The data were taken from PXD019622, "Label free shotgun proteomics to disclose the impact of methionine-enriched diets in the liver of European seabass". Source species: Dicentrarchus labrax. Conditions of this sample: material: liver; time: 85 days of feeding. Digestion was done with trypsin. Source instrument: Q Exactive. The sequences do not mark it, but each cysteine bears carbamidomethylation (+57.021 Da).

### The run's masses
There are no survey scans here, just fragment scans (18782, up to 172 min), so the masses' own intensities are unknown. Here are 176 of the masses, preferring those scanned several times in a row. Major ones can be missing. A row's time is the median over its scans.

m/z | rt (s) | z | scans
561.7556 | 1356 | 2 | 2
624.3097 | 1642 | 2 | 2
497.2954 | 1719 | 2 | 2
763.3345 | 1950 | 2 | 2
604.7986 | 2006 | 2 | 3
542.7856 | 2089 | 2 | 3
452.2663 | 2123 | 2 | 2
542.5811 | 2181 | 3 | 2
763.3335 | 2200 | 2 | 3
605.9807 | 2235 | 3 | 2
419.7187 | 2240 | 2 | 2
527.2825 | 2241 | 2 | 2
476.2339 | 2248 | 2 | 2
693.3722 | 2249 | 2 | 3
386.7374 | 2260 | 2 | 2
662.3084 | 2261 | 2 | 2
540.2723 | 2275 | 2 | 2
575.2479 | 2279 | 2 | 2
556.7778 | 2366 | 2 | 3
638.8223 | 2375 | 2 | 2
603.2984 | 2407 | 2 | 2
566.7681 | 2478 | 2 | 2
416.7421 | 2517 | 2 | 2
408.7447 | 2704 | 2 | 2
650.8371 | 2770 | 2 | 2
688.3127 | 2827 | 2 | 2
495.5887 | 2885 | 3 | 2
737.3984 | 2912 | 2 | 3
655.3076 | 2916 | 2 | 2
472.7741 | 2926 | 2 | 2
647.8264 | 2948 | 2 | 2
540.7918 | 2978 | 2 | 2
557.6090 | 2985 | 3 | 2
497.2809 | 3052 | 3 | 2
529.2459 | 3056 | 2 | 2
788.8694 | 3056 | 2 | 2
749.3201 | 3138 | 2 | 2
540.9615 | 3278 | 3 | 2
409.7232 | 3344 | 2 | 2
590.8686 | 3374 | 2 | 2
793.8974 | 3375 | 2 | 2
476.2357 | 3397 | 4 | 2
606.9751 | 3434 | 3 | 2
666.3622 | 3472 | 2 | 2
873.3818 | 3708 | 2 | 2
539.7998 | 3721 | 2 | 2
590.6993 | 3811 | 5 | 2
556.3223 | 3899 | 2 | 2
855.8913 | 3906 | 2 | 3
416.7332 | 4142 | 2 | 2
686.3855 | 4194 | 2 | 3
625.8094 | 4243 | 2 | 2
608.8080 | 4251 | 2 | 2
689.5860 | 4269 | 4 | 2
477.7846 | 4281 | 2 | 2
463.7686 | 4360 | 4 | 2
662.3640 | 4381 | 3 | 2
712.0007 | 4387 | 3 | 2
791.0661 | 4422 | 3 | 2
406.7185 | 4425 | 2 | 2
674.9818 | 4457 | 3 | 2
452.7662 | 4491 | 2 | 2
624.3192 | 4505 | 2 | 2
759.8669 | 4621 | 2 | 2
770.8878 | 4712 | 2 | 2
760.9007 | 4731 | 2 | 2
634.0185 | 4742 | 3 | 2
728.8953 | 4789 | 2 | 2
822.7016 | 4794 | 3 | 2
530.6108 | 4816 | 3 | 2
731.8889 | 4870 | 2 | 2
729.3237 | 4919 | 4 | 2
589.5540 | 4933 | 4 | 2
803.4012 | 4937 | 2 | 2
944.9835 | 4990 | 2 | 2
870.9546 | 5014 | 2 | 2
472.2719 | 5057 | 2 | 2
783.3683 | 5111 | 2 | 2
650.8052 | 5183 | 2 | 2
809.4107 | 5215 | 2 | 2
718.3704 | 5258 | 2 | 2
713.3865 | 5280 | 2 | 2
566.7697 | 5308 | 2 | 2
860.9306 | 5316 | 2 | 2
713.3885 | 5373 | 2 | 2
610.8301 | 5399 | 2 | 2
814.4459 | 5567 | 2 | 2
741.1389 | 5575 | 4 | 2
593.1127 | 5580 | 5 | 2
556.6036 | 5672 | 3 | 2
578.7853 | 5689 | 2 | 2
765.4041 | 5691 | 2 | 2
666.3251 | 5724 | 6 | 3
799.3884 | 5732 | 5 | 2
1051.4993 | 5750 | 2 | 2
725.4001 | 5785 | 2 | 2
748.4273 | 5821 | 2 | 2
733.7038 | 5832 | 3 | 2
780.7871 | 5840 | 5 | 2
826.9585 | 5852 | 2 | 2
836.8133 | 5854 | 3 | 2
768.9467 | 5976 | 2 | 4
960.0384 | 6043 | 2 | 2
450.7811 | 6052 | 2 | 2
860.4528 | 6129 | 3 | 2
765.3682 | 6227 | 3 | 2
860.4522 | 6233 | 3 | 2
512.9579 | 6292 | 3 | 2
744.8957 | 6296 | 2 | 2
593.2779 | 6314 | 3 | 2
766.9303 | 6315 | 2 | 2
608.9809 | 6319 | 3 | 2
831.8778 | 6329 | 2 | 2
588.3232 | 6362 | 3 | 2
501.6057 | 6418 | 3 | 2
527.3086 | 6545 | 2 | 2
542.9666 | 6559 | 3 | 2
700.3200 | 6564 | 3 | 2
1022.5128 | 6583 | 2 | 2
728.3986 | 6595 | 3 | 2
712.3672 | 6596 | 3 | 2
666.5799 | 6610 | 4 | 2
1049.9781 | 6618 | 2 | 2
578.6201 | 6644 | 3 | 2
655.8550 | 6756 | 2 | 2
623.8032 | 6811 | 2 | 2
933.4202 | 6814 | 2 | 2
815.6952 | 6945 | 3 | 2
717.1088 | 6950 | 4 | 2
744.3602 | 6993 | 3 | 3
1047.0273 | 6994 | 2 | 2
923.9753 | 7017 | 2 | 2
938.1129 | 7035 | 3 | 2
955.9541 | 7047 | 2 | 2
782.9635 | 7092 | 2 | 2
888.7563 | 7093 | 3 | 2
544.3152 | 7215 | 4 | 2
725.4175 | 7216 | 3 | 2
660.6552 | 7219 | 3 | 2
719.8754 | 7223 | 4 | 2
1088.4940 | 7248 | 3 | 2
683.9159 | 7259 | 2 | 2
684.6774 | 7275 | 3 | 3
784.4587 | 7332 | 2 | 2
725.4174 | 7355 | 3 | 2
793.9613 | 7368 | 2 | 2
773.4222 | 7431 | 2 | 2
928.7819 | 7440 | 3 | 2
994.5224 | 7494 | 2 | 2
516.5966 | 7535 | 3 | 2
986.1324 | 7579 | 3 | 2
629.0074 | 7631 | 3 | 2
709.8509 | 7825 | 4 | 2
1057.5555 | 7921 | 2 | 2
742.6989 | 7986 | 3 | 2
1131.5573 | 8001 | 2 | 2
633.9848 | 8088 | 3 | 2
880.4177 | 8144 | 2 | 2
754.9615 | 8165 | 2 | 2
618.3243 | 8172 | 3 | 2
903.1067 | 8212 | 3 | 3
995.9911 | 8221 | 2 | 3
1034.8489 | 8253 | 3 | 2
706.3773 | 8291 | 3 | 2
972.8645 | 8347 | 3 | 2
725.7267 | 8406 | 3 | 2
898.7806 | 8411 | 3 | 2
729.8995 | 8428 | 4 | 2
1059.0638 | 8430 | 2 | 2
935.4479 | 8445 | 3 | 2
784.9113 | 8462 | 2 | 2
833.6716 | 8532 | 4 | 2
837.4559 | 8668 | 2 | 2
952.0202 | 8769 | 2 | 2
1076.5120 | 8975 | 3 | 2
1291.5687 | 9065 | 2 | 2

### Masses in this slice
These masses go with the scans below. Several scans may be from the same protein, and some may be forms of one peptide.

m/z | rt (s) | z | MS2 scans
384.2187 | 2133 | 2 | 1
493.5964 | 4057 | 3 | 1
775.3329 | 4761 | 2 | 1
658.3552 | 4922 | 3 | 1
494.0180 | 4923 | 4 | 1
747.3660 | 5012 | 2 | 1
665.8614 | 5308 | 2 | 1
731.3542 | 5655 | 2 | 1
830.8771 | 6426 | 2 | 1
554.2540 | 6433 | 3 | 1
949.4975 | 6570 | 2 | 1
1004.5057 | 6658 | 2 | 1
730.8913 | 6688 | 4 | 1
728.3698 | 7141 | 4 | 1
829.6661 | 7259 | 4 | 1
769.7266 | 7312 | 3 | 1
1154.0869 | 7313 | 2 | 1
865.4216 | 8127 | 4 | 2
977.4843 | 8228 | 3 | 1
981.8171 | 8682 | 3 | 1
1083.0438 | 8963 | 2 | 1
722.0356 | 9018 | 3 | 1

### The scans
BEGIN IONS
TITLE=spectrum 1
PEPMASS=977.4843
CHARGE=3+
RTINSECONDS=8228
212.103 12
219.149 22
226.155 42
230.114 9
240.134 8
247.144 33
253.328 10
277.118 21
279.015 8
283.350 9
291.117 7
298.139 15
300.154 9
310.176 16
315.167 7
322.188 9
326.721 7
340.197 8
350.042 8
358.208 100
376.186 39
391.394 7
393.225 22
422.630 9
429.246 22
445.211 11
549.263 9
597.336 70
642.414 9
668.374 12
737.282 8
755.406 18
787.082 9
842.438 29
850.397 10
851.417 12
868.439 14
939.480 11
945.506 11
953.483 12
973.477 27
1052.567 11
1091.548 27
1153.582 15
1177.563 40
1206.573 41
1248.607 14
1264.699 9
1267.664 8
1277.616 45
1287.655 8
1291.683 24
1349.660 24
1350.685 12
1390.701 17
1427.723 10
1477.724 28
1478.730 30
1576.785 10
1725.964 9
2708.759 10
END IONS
Proposed peptide: DVPKPLSTDEALDSLTAGFMSSAPAAPNK
Match probability: 0.90
Next best: none found
Protein: Calpastatin (ICAL, E6ZG10)
Peak labels: y3 = 358.21, y4 = 429.25, y6 = 597.34, y7 = 668.37, y8 = 755.41, y9 = 842.44, y10 = 973.48, y12 = 1177.56, y13 = 1248.61, y14 = 1349.66, b11 = 1153.58, y3-H2O = 340.20, b17-H2O++ = 868.44, internal TAG-H2O = 212.10, internal TAG = 230.11, internal APA = 240.13, internal ALD = 300.15
Further peaks fit a co-eluting peptide: VFEVSLADLQNDEVAFR (2+, m/z 976.49): b2 = 247.14, y2 = 322.19, b3 = 376.19, y3 = 393.23, y9 = 1091.55, y10 = 1206.57, y11 = 1277.62, y12 = 1390.70, y13 = 1477.72

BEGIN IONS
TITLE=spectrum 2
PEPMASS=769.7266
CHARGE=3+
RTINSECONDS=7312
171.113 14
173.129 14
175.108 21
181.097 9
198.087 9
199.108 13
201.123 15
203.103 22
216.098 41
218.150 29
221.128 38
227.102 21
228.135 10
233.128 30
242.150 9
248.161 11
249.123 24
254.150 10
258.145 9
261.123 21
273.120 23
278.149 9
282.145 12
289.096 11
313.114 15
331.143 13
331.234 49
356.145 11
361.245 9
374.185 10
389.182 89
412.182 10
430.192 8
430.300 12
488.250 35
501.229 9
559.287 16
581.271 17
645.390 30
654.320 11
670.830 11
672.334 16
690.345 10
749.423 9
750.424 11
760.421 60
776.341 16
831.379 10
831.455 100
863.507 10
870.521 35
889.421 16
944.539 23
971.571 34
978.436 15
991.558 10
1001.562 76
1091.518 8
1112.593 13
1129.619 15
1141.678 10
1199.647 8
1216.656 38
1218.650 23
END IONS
Proposed peptide: TTPYQVACGISQGLADNTVIAK
Match probability: 0.99
Next best: none found
Protein: threonine--tRNA ligase (A0A8C4H8M9)
Peak labels: y2 = 218.15, y3 = 331.23, y4 = 430.30, y6 = 645.39, y7 = 760.42, y8 = 831.46, y9 = 944.54, y10 = 1001.56, y11 = 1129.62, y12 = 1216.66, b2 = 203.10, b6 = 690.35, b9 = 978.44, b10 = 1091.52, y2-NH3 = 201.12, y11-NH3 = 1112.59, b3-H2O = 282.15, b6-H2O = 672.33, a2 = 175.11, internal VA = 171.11, internal TP-H2O = 181.10, internal SQ-H2O = 198.09, internal TP = 199.11, internal SQ = 216.10, internal QV = 228.14, internal PY-CO = 233.13, internal GLA = 242.15, internal GIS = 258.15, internal PY = 261.12, internal SQG = 273.12, internal ACG = 289.10, internal VAC = 331.14, internal PYQ = 389.18, internal DNTV = 430.19, internal PYQV = 488.25, internal PYQVA = 559.29

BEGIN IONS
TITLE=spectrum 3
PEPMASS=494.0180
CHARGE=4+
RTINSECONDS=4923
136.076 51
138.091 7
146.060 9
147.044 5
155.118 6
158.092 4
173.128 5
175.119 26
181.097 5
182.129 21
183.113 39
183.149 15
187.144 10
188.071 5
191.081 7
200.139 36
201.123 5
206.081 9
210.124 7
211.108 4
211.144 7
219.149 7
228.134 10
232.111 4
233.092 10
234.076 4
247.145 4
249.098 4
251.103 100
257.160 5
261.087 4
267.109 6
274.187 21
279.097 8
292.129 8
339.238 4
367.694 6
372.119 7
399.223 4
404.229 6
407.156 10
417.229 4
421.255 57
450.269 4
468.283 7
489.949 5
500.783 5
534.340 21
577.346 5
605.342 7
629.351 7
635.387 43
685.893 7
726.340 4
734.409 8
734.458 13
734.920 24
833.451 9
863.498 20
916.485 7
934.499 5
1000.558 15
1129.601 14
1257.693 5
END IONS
Proposed peptide: DYQVPLKEHEVTIFVR
Match probability: 0.99
Next best: none found
Protein: ATP-citrate synthase (A0A8C4HXR0)
Peak labels: y1 = 175.12, y2 = 274.19, y3 = 421.26, y4 = 534.34, y5 = 635.39, y6 = 734.46, y7 = 863.50, y8 = 1000.56, y8++ = 500.78, y9 = 1129.60, y10 = 1257.69, y10++ = 629.35, y11++ = 685.89, y12+++ = 489.95, b2 = 279.10, b3 = 407.16, y1-NH3 = 158.09, y2-NH3 = 257.16, y3-NH3 = 404.23, b2-H2O = 261.09, a2 = 251.10, internal VT-CO = 173.13, internal VT-H2O = 183.11, internal PL-CO = 183.15, internal QV-CO = 200.14, internal VT = 201.12, internal PL = 211.14, internal FV-CO = 219.15, internal QV = 228.13, internal FV = 247.15, internal EH-H2O = 249.10, internal EH = 267.11, internal YQ = 292.13, internal PLK = 339.24, internal PLKE = 468.28, internal PLKEH = 605.34, imm Y = 136.08

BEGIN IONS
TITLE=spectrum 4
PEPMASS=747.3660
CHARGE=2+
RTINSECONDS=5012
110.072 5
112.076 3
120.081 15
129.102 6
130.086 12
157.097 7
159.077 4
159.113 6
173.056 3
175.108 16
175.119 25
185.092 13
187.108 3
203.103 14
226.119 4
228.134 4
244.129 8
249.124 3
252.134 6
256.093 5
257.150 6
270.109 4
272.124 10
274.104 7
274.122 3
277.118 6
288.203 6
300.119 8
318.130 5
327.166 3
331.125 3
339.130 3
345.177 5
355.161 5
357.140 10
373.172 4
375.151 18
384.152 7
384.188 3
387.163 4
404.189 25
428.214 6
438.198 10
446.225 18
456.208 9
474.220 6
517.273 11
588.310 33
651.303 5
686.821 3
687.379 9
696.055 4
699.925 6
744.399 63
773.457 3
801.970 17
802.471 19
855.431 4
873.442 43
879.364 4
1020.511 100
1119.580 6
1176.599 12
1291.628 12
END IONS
Proposed peptide: TTDGVFEGVAIGGDR
Match probability: 0.99
Next best: none found
Protein: ATP-citrate synthase (A0A8C4HXR0)
Peak labels: y1 = 175.12, y4 = 404.19, y5 = 517.27, y6 = 588.31, y7 = 687.38, y8 = 744.40, y9 = 873.44, y10 = 1020.51, y11 = 1119.58, y12 = 1176.60, y13 = 1291.63, b2 = 203.10, b3 = 318.13, b4 = 375.15, b5 = 474.22, y4-NH3 = 387.16, y9-H2O = 855.43, b2-H2O = 185.09, b3-H2O = 300.12, b4-H2O = 357.14, b5-H2O = 456.21, a2 = 175.11, a5 = 446.23, internal GV-CO = 129.10, internal GV = 157.10, internal DG = 173.06, internal GVA = 228.13, internal FE-CO = 249.12, internal TDG-H2O = 256.09, internal DGV = 272.12, internal TDG = 274.10, internal FE = 277.12, internal TDGV = 373.17, imm F = 120.08

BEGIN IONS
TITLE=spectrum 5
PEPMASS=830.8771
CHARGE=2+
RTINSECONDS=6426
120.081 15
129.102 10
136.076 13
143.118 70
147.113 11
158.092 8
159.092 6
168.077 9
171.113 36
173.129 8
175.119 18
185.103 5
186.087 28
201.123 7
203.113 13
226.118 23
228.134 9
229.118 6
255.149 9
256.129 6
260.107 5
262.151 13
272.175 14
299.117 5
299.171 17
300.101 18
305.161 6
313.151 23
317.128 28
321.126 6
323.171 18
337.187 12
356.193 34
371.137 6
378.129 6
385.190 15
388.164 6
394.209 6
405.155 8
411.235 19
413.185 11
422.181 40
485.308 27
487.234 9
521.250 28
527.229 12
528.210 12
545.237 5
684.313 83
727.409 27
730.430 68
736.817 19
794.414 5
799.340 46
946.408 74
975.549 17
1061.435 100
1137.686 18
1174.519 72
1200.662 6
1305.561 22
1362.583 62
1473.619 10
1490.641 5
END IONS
Proposed peptide: AVQGMLDFDYVCSR
Match probability: 0.99
Next best: none found
Protein: ATP-citrate synthase (A0A8C4HXR0)
Peak labels: y1 = 175.12, y2 = 262.15, y3 = 422.18, y4 = 521.25, y5 = 684.31, y6 = 799.34, y7 = 946.41, y8 = 1061.44, y9 = 1174.52, y10 = 1305.56, y11 = 1362.58, y12 = 1490.64, b2 = 171.11, b3 = 299.17, b4 = 356.19, b5 = 487.23, y1-NH3 = 158.09, y3-NH3 = 405.16, y12-NH3 = 1473.62, y12-H2O++ = 736.82, a2 = 143.12, internal QG = 186.09, internal LD-CO = 201.12, internal VQ = 228.13, internal LD = 229.12, internal VC = 260.11, internal QGM = 317.13, internal DFD = 378.13, imm F = 120.08, imm Y = 136.08

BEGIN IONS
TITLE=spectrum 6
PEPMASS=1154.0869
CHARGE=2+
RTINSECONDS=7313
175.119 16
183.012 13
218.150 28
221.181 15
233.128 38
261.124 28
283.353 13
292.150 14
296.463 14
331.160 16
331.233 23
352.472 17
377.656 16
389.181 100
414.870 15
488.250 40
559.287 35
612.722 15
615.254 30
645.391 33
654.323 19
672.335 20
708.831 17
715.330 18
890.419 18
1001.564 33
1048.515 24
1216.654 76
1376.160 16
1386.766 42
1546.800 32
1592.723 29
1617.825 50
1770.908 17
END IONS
Same neutral mass as scan 2, in a different charge state and at about the same time. Shared peaks include that scan's y2, y3, y6, y10 and y12.
Proposed peptide: TTPYQVACGISQGLADNTVIAK
Match probability: 0.90
Next best: none found
Protein: threonine--tRNA ligase (A0A8C4H8M9)
Peak labels: y2 = 218.15, y3 = 331.23, y6 = 645.39, y10 = 1001.56, y12 = 1216.65, y14 = 1386.77, y15 = 1546.80, y16 = 1617.83, b6-H2O = 672.34, internal PYQ = 389.18, internal PYQV = 488.25, internal PYQVA = 559.29

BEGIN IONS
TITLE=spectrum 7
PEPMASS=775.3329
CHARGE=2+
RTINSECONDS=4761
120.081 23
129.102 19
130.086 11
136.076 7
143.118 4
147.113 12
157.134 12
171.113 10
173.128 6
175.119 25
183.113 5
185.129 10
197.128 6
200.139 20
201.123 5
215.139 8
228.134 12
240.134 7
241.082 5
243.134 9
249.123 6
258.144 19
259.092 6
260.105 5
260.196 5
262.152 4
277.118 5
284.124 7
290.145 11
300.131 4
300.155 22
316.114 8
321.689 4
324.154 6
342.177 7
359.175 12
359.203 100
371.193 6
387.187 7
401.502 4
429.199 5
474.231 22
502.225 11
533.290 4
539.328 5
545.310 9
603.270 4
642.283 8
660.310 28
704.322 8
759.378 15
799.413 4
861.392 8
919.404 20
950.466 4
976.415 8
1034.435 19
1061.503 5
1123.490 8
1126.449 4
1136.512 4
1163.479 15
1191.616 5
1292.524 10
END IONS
Proposed peptide: SGLEEDCVWDPSR
Match probability: 0.99
Next best: none found
Protein: PARP catalytic domain-containing protein (A0A8P4K9V9)
Peak labels: y1 = 175.12, y2 = 262.15, y3 = 359.20, y4 = 474.23, y5 = 660.31, y6 = 759.38, y7 = 919.40, y8 = 1034.44, y9 = 1163.48, y10 = 1292.52, b3 = 258.14, b4 = 387.19, y3-NH3 = 342.18, b3-H2O = 240.13, internal GL-CO = 143.12, internal GL = 171.11, internal LE-CO = 215.14, internal EE-H2O = 241.08, internal LE = 243.13, internal EE = 259.09, internal CV = 260.11, internal GLE = 300.16, internal GLEE = 429.20

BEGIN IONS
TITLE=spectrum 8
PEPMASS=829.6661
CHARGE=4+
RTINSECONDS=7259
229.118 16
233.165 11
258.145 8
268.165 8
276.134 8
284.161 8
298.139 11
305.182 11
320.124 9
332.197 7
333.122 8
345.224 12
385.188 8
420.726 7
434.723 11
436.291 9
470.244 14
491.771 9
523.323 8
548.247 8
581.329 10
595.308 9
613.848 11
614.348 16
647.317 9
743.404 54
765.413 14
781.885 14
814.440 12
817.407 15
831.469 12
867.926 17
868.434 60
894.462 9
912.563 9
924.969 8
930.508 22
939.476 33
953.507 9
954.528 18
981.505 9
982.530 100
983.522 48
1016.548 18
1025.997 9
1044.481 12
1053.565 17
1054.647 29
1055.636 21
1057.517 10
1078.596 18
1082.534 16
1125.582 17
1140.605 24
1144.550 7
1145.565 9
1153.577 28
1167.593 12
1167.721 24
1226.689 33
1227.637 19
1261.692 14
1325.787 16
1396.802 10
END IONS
Against scan 1, this peptide measures about 385.20 Da heavier. Shared peaks include scan 1's b11. Moved by the same mass: scan 1's y3 to 743.40 (y6 here), y4 to 814.44 (y7 here), y6 to 982.53 (y9 here), y7 to 1053.57 (y10 here), y8 to 1140.61 (y11 here).
Proposed peptide: DVPKPLSTDEALDSLTAGFMSSAPAAPNKQEK
Match probability: 0.90
Next best: none found
Protein: Calpastatin (ICAL, E6ZG10)
Peak labels: y6 = 743.40, y7 = 814.44, y9 = 982.53, y9++ = 491.77, y10 = 1053.57, y11 = 1140.61, y12 = 1227.64, y15++ = 781.89, y16++ = 817.41, y17++ = 867.93, b9 = 953.51, b10 = 1082.53, b11 = 1153.58, y2-H2O = 258.15, y8-NH3++ = 434.72, b17-H2O++ = 868.43, a3 = 284.16, a11 = 1125.58, internal AGF = 276.13, internal PKPL = 436.29, internal PKPLS = 523.32

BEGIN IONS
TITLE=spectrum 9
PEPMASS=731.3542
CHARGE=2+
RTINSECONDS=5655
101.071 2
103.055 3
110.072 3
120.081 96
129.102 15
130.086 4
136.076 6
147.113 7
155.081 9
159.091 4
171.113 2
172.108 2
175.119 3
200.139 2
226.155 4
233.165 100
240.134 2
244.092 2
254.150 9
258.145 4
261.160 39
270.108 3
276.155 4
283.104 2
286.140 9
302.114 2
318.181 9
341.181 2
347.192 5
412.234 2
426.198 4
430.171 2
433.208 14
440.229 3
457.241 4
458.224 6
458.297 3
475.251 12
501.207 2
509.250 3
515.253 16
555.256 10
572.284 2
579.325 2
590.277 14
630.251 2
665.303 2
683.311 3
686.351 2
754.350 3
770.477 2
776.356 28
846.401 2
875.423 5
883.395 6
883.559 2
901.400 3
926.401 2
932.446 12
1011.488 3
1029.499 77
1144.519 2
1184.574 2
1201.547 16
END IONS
Proposed peptide: FLGDPGVWDQAEK
Match probability: 0.99
Next best: none found
Protein: threonine--tRNA ligase (A0A8C4H8M9)
Peak labels: y1 = 147.11, y2 = 276.16, y3 = 347.19, y4 = 475.25, y5 = 590.28, y6 = 776.36, y7 = 875.42, y8 = 932.45, y9 = 1029.50, y9++ = 515.25, y10 = 1144.52, y11 = 1201.55, b2 = 261.16, b3 = 318.18, b4 = 433.21, b7 = 686.35, y1-H2O = 129.10, y1-NH3 = 130.09, y2-H2O = 258.15, y4-H2O = 457.24, y4-NH3 = 458.22, y9-H2O = 1011.49, a2 = 233.17, internal PG = 155.08, internal LG = 171.11, internal DQ = 244.09, internal PGV = 254.15, internal GDP = 270.11, internal LGD = 286.14, internal WD = 302.11, internal WDQ = 430.17, internal PGVW = 440.23, internal WDQA = 501.21, internal PGVWD = 555.26, internal PGVWDQ = 683.31, imm Q = 101.07, imm F = 120.08, imm W = 159.09

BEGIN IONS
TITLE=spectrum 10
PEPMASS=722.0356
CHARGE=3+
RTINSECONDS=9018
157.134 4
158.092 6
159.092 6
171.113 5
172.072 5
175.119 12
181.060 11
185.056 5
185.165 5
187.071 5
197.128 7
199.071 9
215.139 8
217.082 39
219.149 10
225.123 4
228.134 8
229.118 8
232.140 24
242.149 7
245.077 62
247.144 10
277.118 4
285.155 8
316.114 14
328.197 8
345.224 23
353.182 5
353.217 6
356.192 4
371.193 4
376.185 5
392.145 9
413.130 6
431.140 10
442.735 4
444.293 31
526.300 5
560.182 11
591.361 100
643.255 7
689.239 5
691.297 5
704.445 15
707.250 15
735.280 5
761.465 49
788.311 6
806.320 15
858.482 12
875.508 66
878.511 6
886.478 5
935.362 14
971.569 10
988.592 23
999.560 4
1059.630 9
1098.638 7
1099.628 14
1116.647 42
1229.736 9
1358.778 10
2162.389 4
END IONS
Proposed peptide: DEADEFVEIGALNGIFVLGR
Match probability: 0.99
Next best: none found
Protein: ATP-citrate synthase (A0A8C4HXR0)
Peak labels: y1 = 175.12, y2 = 232.14, y3 = 345.22, y4 = 444.29, y5 = 591.36, y6 = 704.45, y7 = 761.47, y8 = 875.51, y9 = 988.59, y10 = 1059.63, y11 = 1116.65, y12 = 1229.74, y13 = 1358.78, b2 = 245.08, b3 = 316.11, b4 = 431.14, b5 = 560.18, b6 = 707.25, b7 = 806.32, b8 = 935.36, y1-NH3 = 158.09, y3-NH3 = 328.20, y8-NH3 = 858.48, y9-NH3 = 971.57, y11-NH3 = 1099.63, b4-H2O = 413.13, b6-H2O = 689.24, b7-H2O = 788.31, a2 = 217.08, internal IG = 171.11, internal NG = 172.07, internal AD = 187.07, internal FV-CO = 219.15, internal LN = 228.13, internal VE = 229.12, internal IGA = 242.15, internal FV = 247.14, internal EF = 277.12, internal LNG = 285.16, internal GALN = 356.19, internal EIGA = 371.19, internal EFV = 376.19, internal DEF = 392.15

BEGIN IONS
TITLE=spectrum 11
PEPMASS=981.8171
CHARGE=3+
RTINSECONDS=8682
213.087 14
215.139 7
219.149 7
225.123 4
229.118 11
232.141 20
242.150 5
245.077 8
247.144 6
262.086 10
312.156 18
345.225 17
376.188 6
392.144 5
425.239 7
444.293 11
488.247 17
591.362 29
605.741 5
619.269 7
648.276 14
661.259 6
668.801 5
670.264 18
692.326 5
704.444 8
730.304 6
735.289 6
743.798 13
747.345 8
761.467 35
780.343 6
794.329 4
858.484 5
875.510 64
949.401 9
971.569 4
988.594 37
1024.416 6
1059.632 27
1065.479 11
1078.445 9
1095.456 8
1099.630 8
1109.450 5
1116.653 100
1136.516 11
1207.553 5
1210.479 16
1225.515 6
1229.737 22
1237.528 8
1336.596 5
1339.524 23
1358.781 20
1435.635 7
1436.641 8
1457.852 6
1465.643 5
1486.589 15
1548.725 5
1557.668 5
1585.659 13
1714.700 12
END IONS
Relative to scan 10, this peptide measures about 779.34 Da heavier. The peaks in common include scan 10's y6, y7, y8, y9, y10, y11, y12 and y13. Moved by the same mass: scan 10's b2 to 1024.42 (b9 here), b3 to 1095.46 (b10 here), b4 to 1210.48 (b11 here), b5 to 1339.52 (b12 here), b6 to 1486.59 (b13 here).
Proposed peptide: TCGGFTRDEADEFVEIGALNGIFVLGR
Match probability: 0.99
Next best: none found
Protein: ATP-citrate synthase (A0A8C4HXR0)
Peak labels: y2 = 232.14, y3 = 345.23, y4 = 444.29, y5 = 591.36, y6 = 704.44, y7 = 761.47, y8 = 875.51, y9 = 988.59, y10 = 1059.63, y11 = 1116.65, y12 = 1229.74, y13 = 1358.78, y14 = 1457.85, b2 = 262.09, b7 = 780.34, b9 = 1024.42, b10 = 1095.46, b11 = 1210.48, b11++ = 605.74, b12 = 1339.52, b12++ = 670.26, b13 = 1486.59, b13++ = 743.80, b14 = 1585.66, b15 = 1714.70, y8-NH3 = 858.48, y9-NH3 = 971.57, y11-NH3 = 1099.63, b12-H2O++ = 661.26, b13-NH3++ = 735.29, a14 = 1557.67, internal FV-CO = 219.15, internal VE = 229.12, internal IGA = 242.15, internal DE = 245.08, internal FV = 247.14, internal EFV = 376.19, internal DEF = 392.14

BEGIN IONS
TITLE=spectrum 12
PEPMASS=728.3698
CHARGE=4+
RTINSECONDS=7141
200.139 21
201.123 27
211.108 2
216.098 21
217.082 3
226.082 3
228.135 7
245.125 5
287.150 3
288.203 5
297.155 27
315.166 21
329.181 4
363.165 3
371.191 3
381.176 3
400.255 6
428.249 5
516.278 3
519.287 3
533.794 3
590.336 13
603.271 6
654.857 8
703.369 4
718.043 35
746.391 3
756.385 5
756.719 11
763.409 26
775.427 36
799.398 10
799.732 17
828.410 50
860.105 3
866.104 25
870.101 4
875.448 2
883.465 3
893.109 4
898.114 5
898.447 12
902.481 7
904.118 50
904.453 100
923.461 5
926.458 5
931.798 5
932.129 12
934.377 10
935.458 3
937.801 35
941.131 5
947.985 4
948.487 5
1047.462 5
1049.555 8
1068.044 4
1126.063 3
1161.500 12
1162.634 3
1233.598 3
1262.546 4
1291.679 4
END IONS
Proposed peptide: not identified

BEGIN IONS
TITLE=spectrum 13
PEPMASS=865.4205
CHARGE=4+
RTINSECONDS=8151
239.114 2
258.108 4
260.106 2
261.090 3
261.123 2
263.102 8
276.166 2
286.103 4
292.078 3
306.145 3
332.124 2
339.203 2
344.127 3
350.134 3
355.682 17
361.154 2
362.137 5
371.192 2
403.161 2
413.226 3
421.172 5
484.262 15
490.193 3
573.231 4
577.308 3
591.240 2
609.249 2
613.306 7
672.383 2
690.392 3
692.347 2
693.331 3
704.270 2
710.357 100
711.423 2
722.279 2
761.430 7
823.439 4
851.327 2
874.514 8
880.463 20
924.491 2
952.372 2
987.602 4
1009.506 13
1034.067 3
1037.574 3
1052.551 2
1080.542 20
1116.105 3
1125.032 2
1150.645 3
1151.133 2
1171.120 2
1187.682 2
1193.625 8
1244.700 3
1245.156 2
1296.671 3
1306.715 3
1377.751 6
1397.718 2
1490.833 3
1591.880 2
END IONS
Proposed peptide: SAFDSTMETMQYPQIHTIAIIAEGIPEAHTR
Match probability: 0.99
Next best: none found
Protein: ATP-citrate synthase (A0A8C4HXR0)
Peak labels: y2 = 276.17, y3 = 413.23, y4 = 484.26, y5 = 613.31, y6 = 710.36, y6++ = 355.68, y7 = 823.44, y8 = 880.46, y9 = 1009.51, y10 = 1080.54, y11 = 1193.63, y12 = 1306.72, y13 = 1377.75, y14 = 1490.83, y15 = 1591.88, y19++ = 1034.07, y22++ = 1245.16, b3 = 306.15, b4 = 421.17, b6 = 609.25, y6-H2O = 692.35, y6-NH3 = 693.33, y21-NH3++ = 1171.12, b4-H2O = 403.16, b5-H2O = 490.19, b6-H2O = 591.24, b7-H2O = 722.28, b8-H2O = 851.33, b9-H2O = 952.37, internal HT = 239.11, internal AEG = 258.11, internal MQ = 260.11, internal ME = 261.09, internal YP = 261.12, internal FD = 263.10, internal FDS-H2O = 332.12, internal PQI = 339.20, internal TME-H2O = 344.13, internal FDS = 350.13, internal TMQ = 361.15, internal TME = 362.14, internal IAEG = 371.19, internal PQIHT = 577.31, internal PQIHTI = 690.39

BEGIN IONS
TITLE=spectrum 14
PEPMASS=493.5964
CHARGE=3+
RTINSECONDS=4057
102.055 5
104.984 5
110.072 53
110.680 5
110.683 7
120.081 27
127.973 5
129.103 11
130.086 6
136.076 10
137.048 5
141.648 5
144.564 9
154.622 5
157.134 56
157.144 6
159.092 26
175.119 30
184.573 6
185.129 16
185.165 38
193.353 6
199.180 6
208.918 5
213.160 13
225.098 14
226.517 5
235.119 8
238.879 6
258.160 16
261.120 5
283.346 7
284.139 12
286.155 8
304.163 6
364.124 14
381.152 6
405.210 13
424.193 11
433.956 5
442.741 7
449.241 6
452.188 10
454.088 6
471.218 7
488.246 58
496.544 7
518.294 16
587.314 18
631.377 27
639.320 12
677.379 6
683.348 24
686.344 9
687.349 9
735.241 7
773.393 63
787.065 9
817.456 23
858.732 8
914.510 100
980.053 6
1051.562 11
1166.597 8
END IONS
Proposed peptide: LAQDHPWLLTER
Match probability: 0.99
Next best: none found
Protein: a variant or close relative of ATP-citrate synthase (A0A8C4HXR0)
Peak labels: y1 = 175.12, y2 = 304.16, y3 = 405.21, y4 = 518.29, y5 = 631.38, y6 = 817.46, y7 = 914.51, y8 = 1051.56, y9 = 1166.60, y11++ = 683.35, b2 = 185.13, y7-NH3++ = 449.24, y10-NH3++ = 639.32, a2 = 157.13, internal HP = 235.12, internal PW = 284.14, internal QDH = 381.15, internal AQDH = 452.19, imm E = 102.06, imm H = 110.07, imm W = 159.09

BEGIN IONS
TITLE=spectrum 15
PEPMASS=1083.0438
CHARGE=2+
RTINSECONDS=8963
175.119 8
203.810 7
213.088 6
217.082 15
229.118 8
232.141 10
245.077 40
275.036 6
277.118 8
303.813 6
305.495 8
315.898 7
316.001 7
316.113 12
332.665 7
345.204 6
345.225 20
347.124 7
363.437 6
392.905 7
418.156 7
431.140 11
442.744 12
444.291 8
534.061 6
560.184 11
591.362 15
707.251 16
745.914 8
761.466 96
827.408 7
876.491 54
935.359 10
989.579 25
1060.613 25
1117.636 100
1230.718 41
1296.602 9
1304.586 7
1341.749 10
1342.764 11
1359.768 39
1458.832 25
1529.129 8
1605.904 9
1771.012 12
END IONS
Compared with scan 10, this peptide measures about 0.99 Da heavier. The peaks in common include that scan's b6, b8, y1, y2, y3, y4, y5 and y7. Shifted by that mass: that scan's y8 to 876.49, y9 to 989.58, y10 to 1060.61, y11 to 1117.64, y12 to 1230.72.
Proposed peptide: DEADEFVEIGALN[+0.9840]GIFVLGR
Match probability: 0.99
Next best: none found
Protein: ATP-citrate synthase (A0A8C4HXR0)
Peak labels: y1 = 175.12, y2 = 232.14, y3 = 345.23, y4 = 444.29, y5 = 591.36, y7 = 761.47, y8 = 876.49, y9 = 989.58, y10 = 1060.61, y11 = 1117.64, y12 = 1230.72, y13 = 1359.77, y14 = 1458.83, y15 = 1605.90, b2 = 245.08, b3 = 316.11, b4 = 431.14, b5 = 560.18, b6 = 707.25, b8 = 935.36, y13-H2O = 1341.75, a2 = 217.08, internal VE = 229.12, internal EF = 277.12, y13-H2O M+1 = 1342.76

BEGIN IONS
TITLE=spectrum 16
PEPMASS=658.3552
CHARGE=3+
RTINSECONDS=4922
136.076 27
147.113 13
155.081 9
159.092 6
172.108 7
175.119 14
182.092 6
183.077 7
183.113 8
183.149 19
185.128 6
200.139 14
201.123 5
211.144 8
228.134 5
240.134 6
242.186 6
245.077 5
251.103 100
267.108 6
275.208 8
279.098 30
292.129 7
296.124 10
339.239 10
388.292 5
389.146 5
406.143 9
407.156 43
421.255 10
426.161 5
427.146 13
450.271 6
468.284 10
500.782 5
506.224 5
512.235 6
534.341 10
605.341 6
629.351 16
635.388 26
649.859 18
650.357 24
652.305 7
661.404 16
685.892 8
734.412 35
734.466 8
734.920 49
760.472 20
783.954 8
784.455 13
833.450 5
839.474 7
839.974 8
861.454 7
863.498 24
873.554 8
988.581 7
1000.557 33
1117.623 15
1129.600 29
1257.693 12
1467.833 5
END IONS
The same neutral mass as scan 3, in a different charge state and at about the same time. Recurring here: scan 3's y5, y7, y8, y8++, y9, y10, y10++ and y11++.
Proposed peptide: DYQVPLKEHEVTIFVR
Match probability: 0.99
Next best: none found
Protein: ATP-citrate synthase (A0A8C4HXR0)
Peak labels: y1 = 175.12, y3 = 421.26, y4 = 534.34, y5 = 635.39, y7 = 863.50, y8 = 1000.56, y8++ = 500.78, y9 = 1129.60, y10 = 1257.69, y10++ = 629.35, y11++ = 685.89, y12 = 1467.83, y13++ = 783.95, b2 = 279.10, b3 = 407.16, b4 = 506.22, y14-NH3++ = 839.47, b3-H2O = 389.15, a2 = 251.10, internal VT-H2O = 183.11, internal PL-CO = 183.15, internal QV-CO = 200.14, internal VT = 201.12, internal PL = 211.14, internal QV = 228.13, internal LK = 242.19, internal EH = 267.11, internal YQ = 292.13, internal PLK = 339.24, internal PLKE = 468.28, internal PLKEH = 605.34, imm Y = 136.08, y13++ M+1 = 784.46, y14-NH3++ M+1 = 839.97

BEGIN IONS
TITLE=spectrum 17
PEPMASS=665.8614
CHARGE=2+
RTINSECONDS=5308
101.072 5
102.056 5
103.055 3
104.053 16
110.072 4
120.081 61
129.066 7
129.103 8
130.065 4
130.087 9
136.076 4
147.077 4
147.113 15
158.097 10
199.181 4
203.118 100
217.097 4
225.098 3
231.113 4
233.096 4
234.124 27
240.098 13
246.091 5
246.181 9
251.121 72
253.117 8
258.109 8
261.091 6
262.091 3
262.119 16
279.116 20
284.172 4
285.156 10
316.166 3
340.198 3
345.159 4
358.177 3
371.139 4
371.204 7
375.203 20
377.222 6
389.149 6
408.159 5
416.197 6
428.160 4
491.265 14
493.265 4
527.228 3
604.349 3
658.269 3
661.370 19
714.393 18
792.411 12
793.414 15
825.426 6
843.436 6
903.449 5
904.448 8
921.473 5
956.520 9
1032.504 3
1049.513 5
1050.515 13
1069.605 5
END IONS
Proposed peptide: NFLIEPFVSHK
Match probability: 0.99
Next best: none found
Protein: ATP-citrate synthase (A0A8C4HXR0)
Peak labels: y1 = 147.11, y2 = 284.17, y3 = 371.20, y7 = 843.44, y8 = 956.52, y9 = 1069.61, b2 = 262.12, b3 = 375.20, y1-H2O = 129.10, y1-NH3 = 130.09, y7-H2O = 825.43, b3-NH3 = 358.18, a2 = 234.12, imm E = 102.06, imm H = 110.07, imm F = 120.08

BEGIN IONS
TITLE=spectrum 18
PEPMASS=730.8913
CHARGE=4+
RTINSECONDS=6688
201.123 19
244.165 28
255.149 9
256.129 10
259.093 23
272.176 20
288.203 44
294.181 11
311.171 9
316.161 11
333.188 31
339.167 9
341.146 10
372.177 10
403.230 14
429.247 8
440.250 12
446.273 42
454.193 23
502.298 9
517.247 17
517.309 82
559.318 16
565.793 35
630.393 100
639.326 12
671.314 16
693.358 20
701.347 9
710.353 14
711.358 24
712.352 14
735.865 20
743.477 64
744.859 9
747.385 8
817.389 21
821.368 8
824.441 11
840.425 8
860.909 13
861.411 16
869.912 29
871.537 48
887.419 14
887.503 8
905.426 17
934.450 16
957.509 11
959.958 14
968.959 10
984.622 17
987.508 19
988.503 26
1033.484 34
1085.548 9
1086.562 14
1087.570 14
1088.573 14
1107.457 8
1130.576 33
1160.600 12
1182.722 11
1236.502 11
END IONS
Proposed peptide: TVEHGFPHQPSALSYSPTLQLLAIGTR
Match probability: 0.99
Next best: none found
Protein: LLGL scribble cell polarity complex component 2 (llgl2, A0A8C4EP46)
Peak labels: y3 = 333.19, y4 = 446.27, y5 = 517.31, y6 = 630.39, y7 = 743.48, y8 = 871.54, y9 = 984.62, y11 = 1182.72, b2 = 201.12, b6 = 671.31, b8 = 905.43, b9 = 1033.48, b9++ = 517.25, b13++ = 701.35, b14++ = 744.86, b16++ = 869.91, b18++ = 968.96, y3-NH3 = 316.16, y4-NH3 = 429.25, b8-H2O = 887.42, b14-H2O++ = 735.87, b15-H2O++ = 817.39, b16-H2O++ = 860.91, b18-H2O++ = 959.96, internal PSA = 256.13, internal PTLQ = 440.25, b16-H2O++ M+1 = 861.41

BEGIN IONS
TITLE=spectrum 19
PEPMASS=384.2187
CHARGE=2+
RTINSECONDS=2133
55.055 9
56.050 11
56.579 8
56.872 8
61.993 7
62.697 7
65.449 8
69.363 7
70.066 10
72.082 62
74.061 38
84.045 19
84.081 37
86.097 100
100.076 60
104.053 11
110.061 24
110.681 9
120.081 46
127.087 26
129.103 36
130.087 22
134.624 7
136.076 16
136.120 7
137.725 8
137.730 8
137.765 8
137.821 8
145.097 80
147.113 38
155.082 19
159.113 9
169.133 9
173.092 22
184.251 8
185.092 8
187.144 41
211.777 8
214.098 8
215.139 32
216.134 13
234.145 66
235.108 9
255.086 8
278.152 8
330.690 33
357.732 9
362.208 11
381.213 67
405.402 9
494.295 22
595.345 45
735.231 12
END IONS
Proposed peptide: ATTLFSK
Match probability: 0.95
Next best: none found
Protein: ATP-citrate synthase (A0A8C4HXR0)
Peak labels: y1 = 147.11, y2 = 234.15, y3 = 381.21, y4 = 494.30, y5 = 595.35, b2 = 173.09, y1-H2O = 129.10, y1-NH3 = 130.09, y2-H2O = 216.13, b2-H2O = 155.08, a2 = 145.10, internal TL-CO = 187.14, internal TL = 215.14, internal FS = 235.11, internal TLF = 362.21, imm T = 74.06, imm K-NH3 = 84.08, imm L/I = 86.10, imm F = 120.08

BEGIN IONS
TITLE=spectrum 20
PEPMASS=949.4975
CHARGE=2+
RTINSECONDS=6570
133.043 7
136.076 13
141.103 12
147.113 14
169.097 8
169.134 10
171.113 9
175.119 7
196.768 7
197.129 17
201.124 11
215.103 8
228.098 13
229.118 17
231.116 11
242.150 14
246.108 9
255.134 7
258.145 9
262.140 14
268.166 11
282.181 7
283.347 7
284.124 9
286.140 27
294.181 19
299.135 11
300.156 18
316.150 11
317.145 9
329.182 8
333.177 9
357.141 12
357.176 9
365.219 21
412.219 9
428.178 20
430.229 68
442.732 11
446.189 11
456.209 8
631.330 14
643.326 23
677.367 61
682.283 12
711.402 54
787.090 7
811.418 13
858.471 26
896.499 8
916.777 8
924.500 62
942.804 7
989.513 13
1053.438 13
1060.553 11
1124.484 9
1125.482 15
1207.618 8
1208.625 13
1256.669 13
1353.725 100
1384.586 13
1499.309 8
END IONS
Proposed peptide: VESSAAPPVAMFPALPADK
Match probability: 0.90
Next best: none found
Protein: Calpastatin (ICAL, E6ZG10)
Peak labels: y1 = 147.11, y2 = 262.14, y3 = 333.18, y4 = 430.23, y7 = 711.40, y8 = 858.47, y9 = 989.51, y10 = 1060.55, y12 = 1256.67, y13 = 1353.73, y13++ = 677.37, b2 = 229.12, b3 = 316.15, y4-H2O = 412.22, b5-H2O = 456.21, a2 = 201.12, internal AP-CO = 141.10, internal AP = 169.10, internal PV-CO = 169.13, internal VA = 171.11, internal PV = 197.13, internal SSA-H2O = 228.10, internal SSA = 246.11, internal PVA = 268.17, internal PAL = 282.18, internal PAD = 284.12, internal PPV = 294.18, internal SSAA = 317.15, internal APPV = 365.22, internal PPVAMF = 643.33

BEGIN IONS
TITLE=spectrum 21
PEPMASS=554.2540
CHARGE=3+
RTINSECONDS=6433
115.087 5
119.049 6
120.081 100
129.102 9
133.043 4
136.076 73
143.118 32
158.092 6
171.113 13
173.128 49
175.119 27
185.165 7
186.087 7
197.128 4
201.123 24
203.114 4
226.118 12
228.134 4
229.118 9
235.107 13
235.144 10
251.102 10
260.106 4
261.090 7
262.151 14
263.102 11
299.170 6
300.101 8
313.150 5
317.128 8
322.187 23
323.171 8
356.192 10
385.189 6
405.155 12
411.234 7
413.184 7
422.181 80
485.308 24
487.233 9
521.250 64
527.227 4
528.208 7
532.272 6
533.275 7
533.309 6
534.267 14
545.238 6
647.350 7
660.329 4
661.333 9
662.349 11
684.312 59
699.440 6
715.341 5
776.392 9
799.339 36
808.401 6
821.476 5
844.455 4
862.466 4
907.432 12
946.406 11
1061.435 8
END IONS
The same neutral mass as scan 5, at another charge and at about the same time. The peaks in common include that scan's y1, y2, y3, y4, y5, y6, y7 and y8.
Proposed peptide: AVQGMLDFDYVCSR
Match probability: 0.99
Next best: none found
Protein: ATP-citrate synthase (A0A8C4HXR0)
Peak labels: y1 = 175.12, y2 = 262.15, y3 = 422.18, y4 = 521.25, y5 = 684.31, y6 = 799.34, y7 = 946.41, y8 = 1061.44, b2 = 171.11, b3 = 299.17, b4 = 356.19, b5 = 487.23, b7 = 715.34, y1-NH3 = 158.09, y3-NH3 = 405.16, a2 = 143.12, internal QG = 186.09, internal LD-CO = 201.12, internal VQ = 228.13, internal LD = 229.12, internal DF-CO = 235.11, internal VC = 260.11, internal DF = 263.10, internal QGM = 317.13, imm F = 120.08, imm C(cam) = 133.04, imm Y = 136.08

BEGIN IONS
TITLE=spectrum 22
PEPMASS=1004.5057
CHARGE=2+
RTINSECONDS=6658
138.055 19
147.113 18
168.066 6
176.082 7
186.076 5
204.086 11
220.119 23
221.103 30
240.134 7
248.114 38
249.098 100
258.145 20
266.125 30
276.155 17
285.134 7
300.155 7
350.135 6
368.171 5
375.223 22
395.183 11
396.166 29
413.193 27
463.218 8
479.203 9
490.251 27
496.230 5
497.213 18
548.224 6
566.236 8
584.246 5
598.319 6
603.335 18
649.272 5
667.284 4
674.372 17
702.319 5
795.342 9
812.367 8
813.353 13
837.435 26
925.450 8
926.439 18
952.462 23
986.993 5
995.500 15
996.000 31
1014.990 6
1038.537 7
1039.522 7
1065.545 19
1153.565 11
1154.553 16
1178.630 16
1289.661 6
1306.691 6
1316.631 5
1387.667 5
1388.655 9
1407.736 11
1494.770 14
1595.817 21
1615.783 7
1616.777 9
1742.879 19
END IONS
Proposed peptide: QHFTSTQLLDYALDVEK
Match probability: 0.99
Next best: none found
Protein: ATP-citrate synthase (A0A8C4HXR0)
Peak labels: y1 = 147.11, y2 = 276.16, y3 = 375.22, y4 = 490.25, y5 = 603.34, y6 = 674.37, y7 = 837.44, y8 = 952.46, y9 = 1065.55, y10 = 1178.63, y11 = 1306.69, y12 = 1407.74, y13 = 1494.77, y14 = 1595.82, y15 = 1742.88, b2 = 266.13, b3 = 413.19, b6 = 702.32, y2-H2O = 258.15, y11-NH3 = 1289.66, b2-H2O = 248.11, b2-NH3 = 249.10, b3-H2O = 395.18, b3-NH3 = 396.17, b4-H2O = 496.23, b4-NH3 = 497.21, b5-NH3 = 584.25, b7-H2O = 812.37, b7-NH3 = 813.35, b8-H2O = 925.45, b8-NH3 = 926.44, b9-H2O = 1038.54, b9-NH3 = 1039.52, b10-H2O = 1153.57, b10-NH3 = 1154.55, b11-H2O = 1316.63, b12-H2O = 1387.67, b12-NH3 = 1388.66, b14-H2O = 1615.78, precursor-H2O++ = 995.50, precursor-NH3++ = 996.00, internal HF = 285.13, internal ALD = 300.16, internal DYA = 350.14, internal LDYA = 463.22, b14-H2O M+1 = 1616.78

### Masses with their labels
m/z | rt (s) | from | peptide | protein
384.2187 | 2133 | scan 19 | ATTLFSK | ATP-citrate synthase (A0A8C4HXR0)
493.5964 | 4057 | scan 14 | LAQDHPWLLTER | a variant or close relative of ATP-citrate synthase (A0A8C4HXR0)
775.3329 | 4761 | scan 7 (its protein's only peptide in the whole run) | SGLEEDCVWDPSR | PARP catalytic domain-containing protein (A0A8P4K9V9) (rests on one peptide)
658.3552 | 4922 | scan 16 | DYQVPLKEHEVTIFVR | ATP-citrate synthase (A0A8C4HXR0)
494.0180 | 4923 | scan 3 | DYQVPLKEHEVTIFVR | ATP-citrate synthase (A0A8C4HXR0)
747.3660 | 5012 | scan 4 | TTDGVFEGVAIGGDR | ATP-citrate synthase (A0A8C4HXR0)
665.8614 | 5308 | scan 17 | NFLIEPFVSHK | ATP-citrate synthase (A0A8C4HXR0)
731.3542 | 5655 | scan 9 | FLGDPGVWDQAEK | threonine--tRNA ligase (A0A8C4H8M9)
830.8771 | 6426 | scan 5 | AVQGMLDFDYVCSR | ATP-citrate synthase (A0A8C4HXR0)
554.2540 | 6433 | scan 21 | AVQGMLDFDYVCSR | ATP-citrate synthase (A0A8C4HXR0)
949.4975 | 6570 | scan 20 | VESSAAPPVAMFPALPADK | ICAL
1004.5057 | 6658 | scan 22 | QHFTSTQLLDYALDVEK | ATP-citrate synthase (A0A8C4HXR0)
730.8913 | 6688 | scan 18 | TVEHGFPHQPSALSYSPTLQLLAIGTR | llgl2
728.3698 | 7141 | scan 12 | unlabelled | -
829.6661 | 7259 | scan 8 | DVPKPLSTDEALDSLTAGFMSSAPAAPNKQEK | ICAL
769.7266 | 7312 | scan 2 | TTPYQVACGISQGLADNTVIAK | threonine--tRNA ligase (A0A8C4H8M9)
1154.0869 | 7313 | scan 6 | TTPYQVACGISQGLADNTVIAK | threonine--tRNA ligase (A0A8C4H8M9)
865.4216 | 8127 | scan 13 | SAFDSTMETMQYPQIHTIAIIAEGIPEAHTR | ATP-citrate synthase (A0A8C4HXR0)
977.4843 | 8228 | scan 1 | DVPKPLSTDEALDSLTAGFMSSAPAAPNK | ICAL
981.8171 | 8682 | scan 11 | TCGGFTRDEADEFVEIGALNGIFVLGR | ATP-citrate synthase (A0A8C4HXR0)
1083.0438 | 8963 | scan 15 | DEADEFVEIGALN[+0.9840]GIFVLGR | ATP-citrate synthase (A0A8C4HXR0)
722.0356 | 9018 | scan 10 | DEADEFVEIGALNGIFVLGR | ATP-citrate synthase (A0A8C4HXR0)

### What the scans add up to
- Scans 1, 8 and 20: 3 peptides of Calpastatin (ICAL, E6ZG10). These scans cover residues 292-323 and 538-556 of its 1020 residues.
- Scans 2, 6 and 9: 2 peptides of threonine--tRNA ligase (A0A8C4H8M9). These scans cover residues 91-112 and 497-509 of its 716 residues.
- Scans 3, 4, 5, 10, 11, 13, 14, 15, 16, 17, 19, 21 and 22: 10 peptides of ATP-citrate synthase (A0A8C4HXR0) or of its close relatives.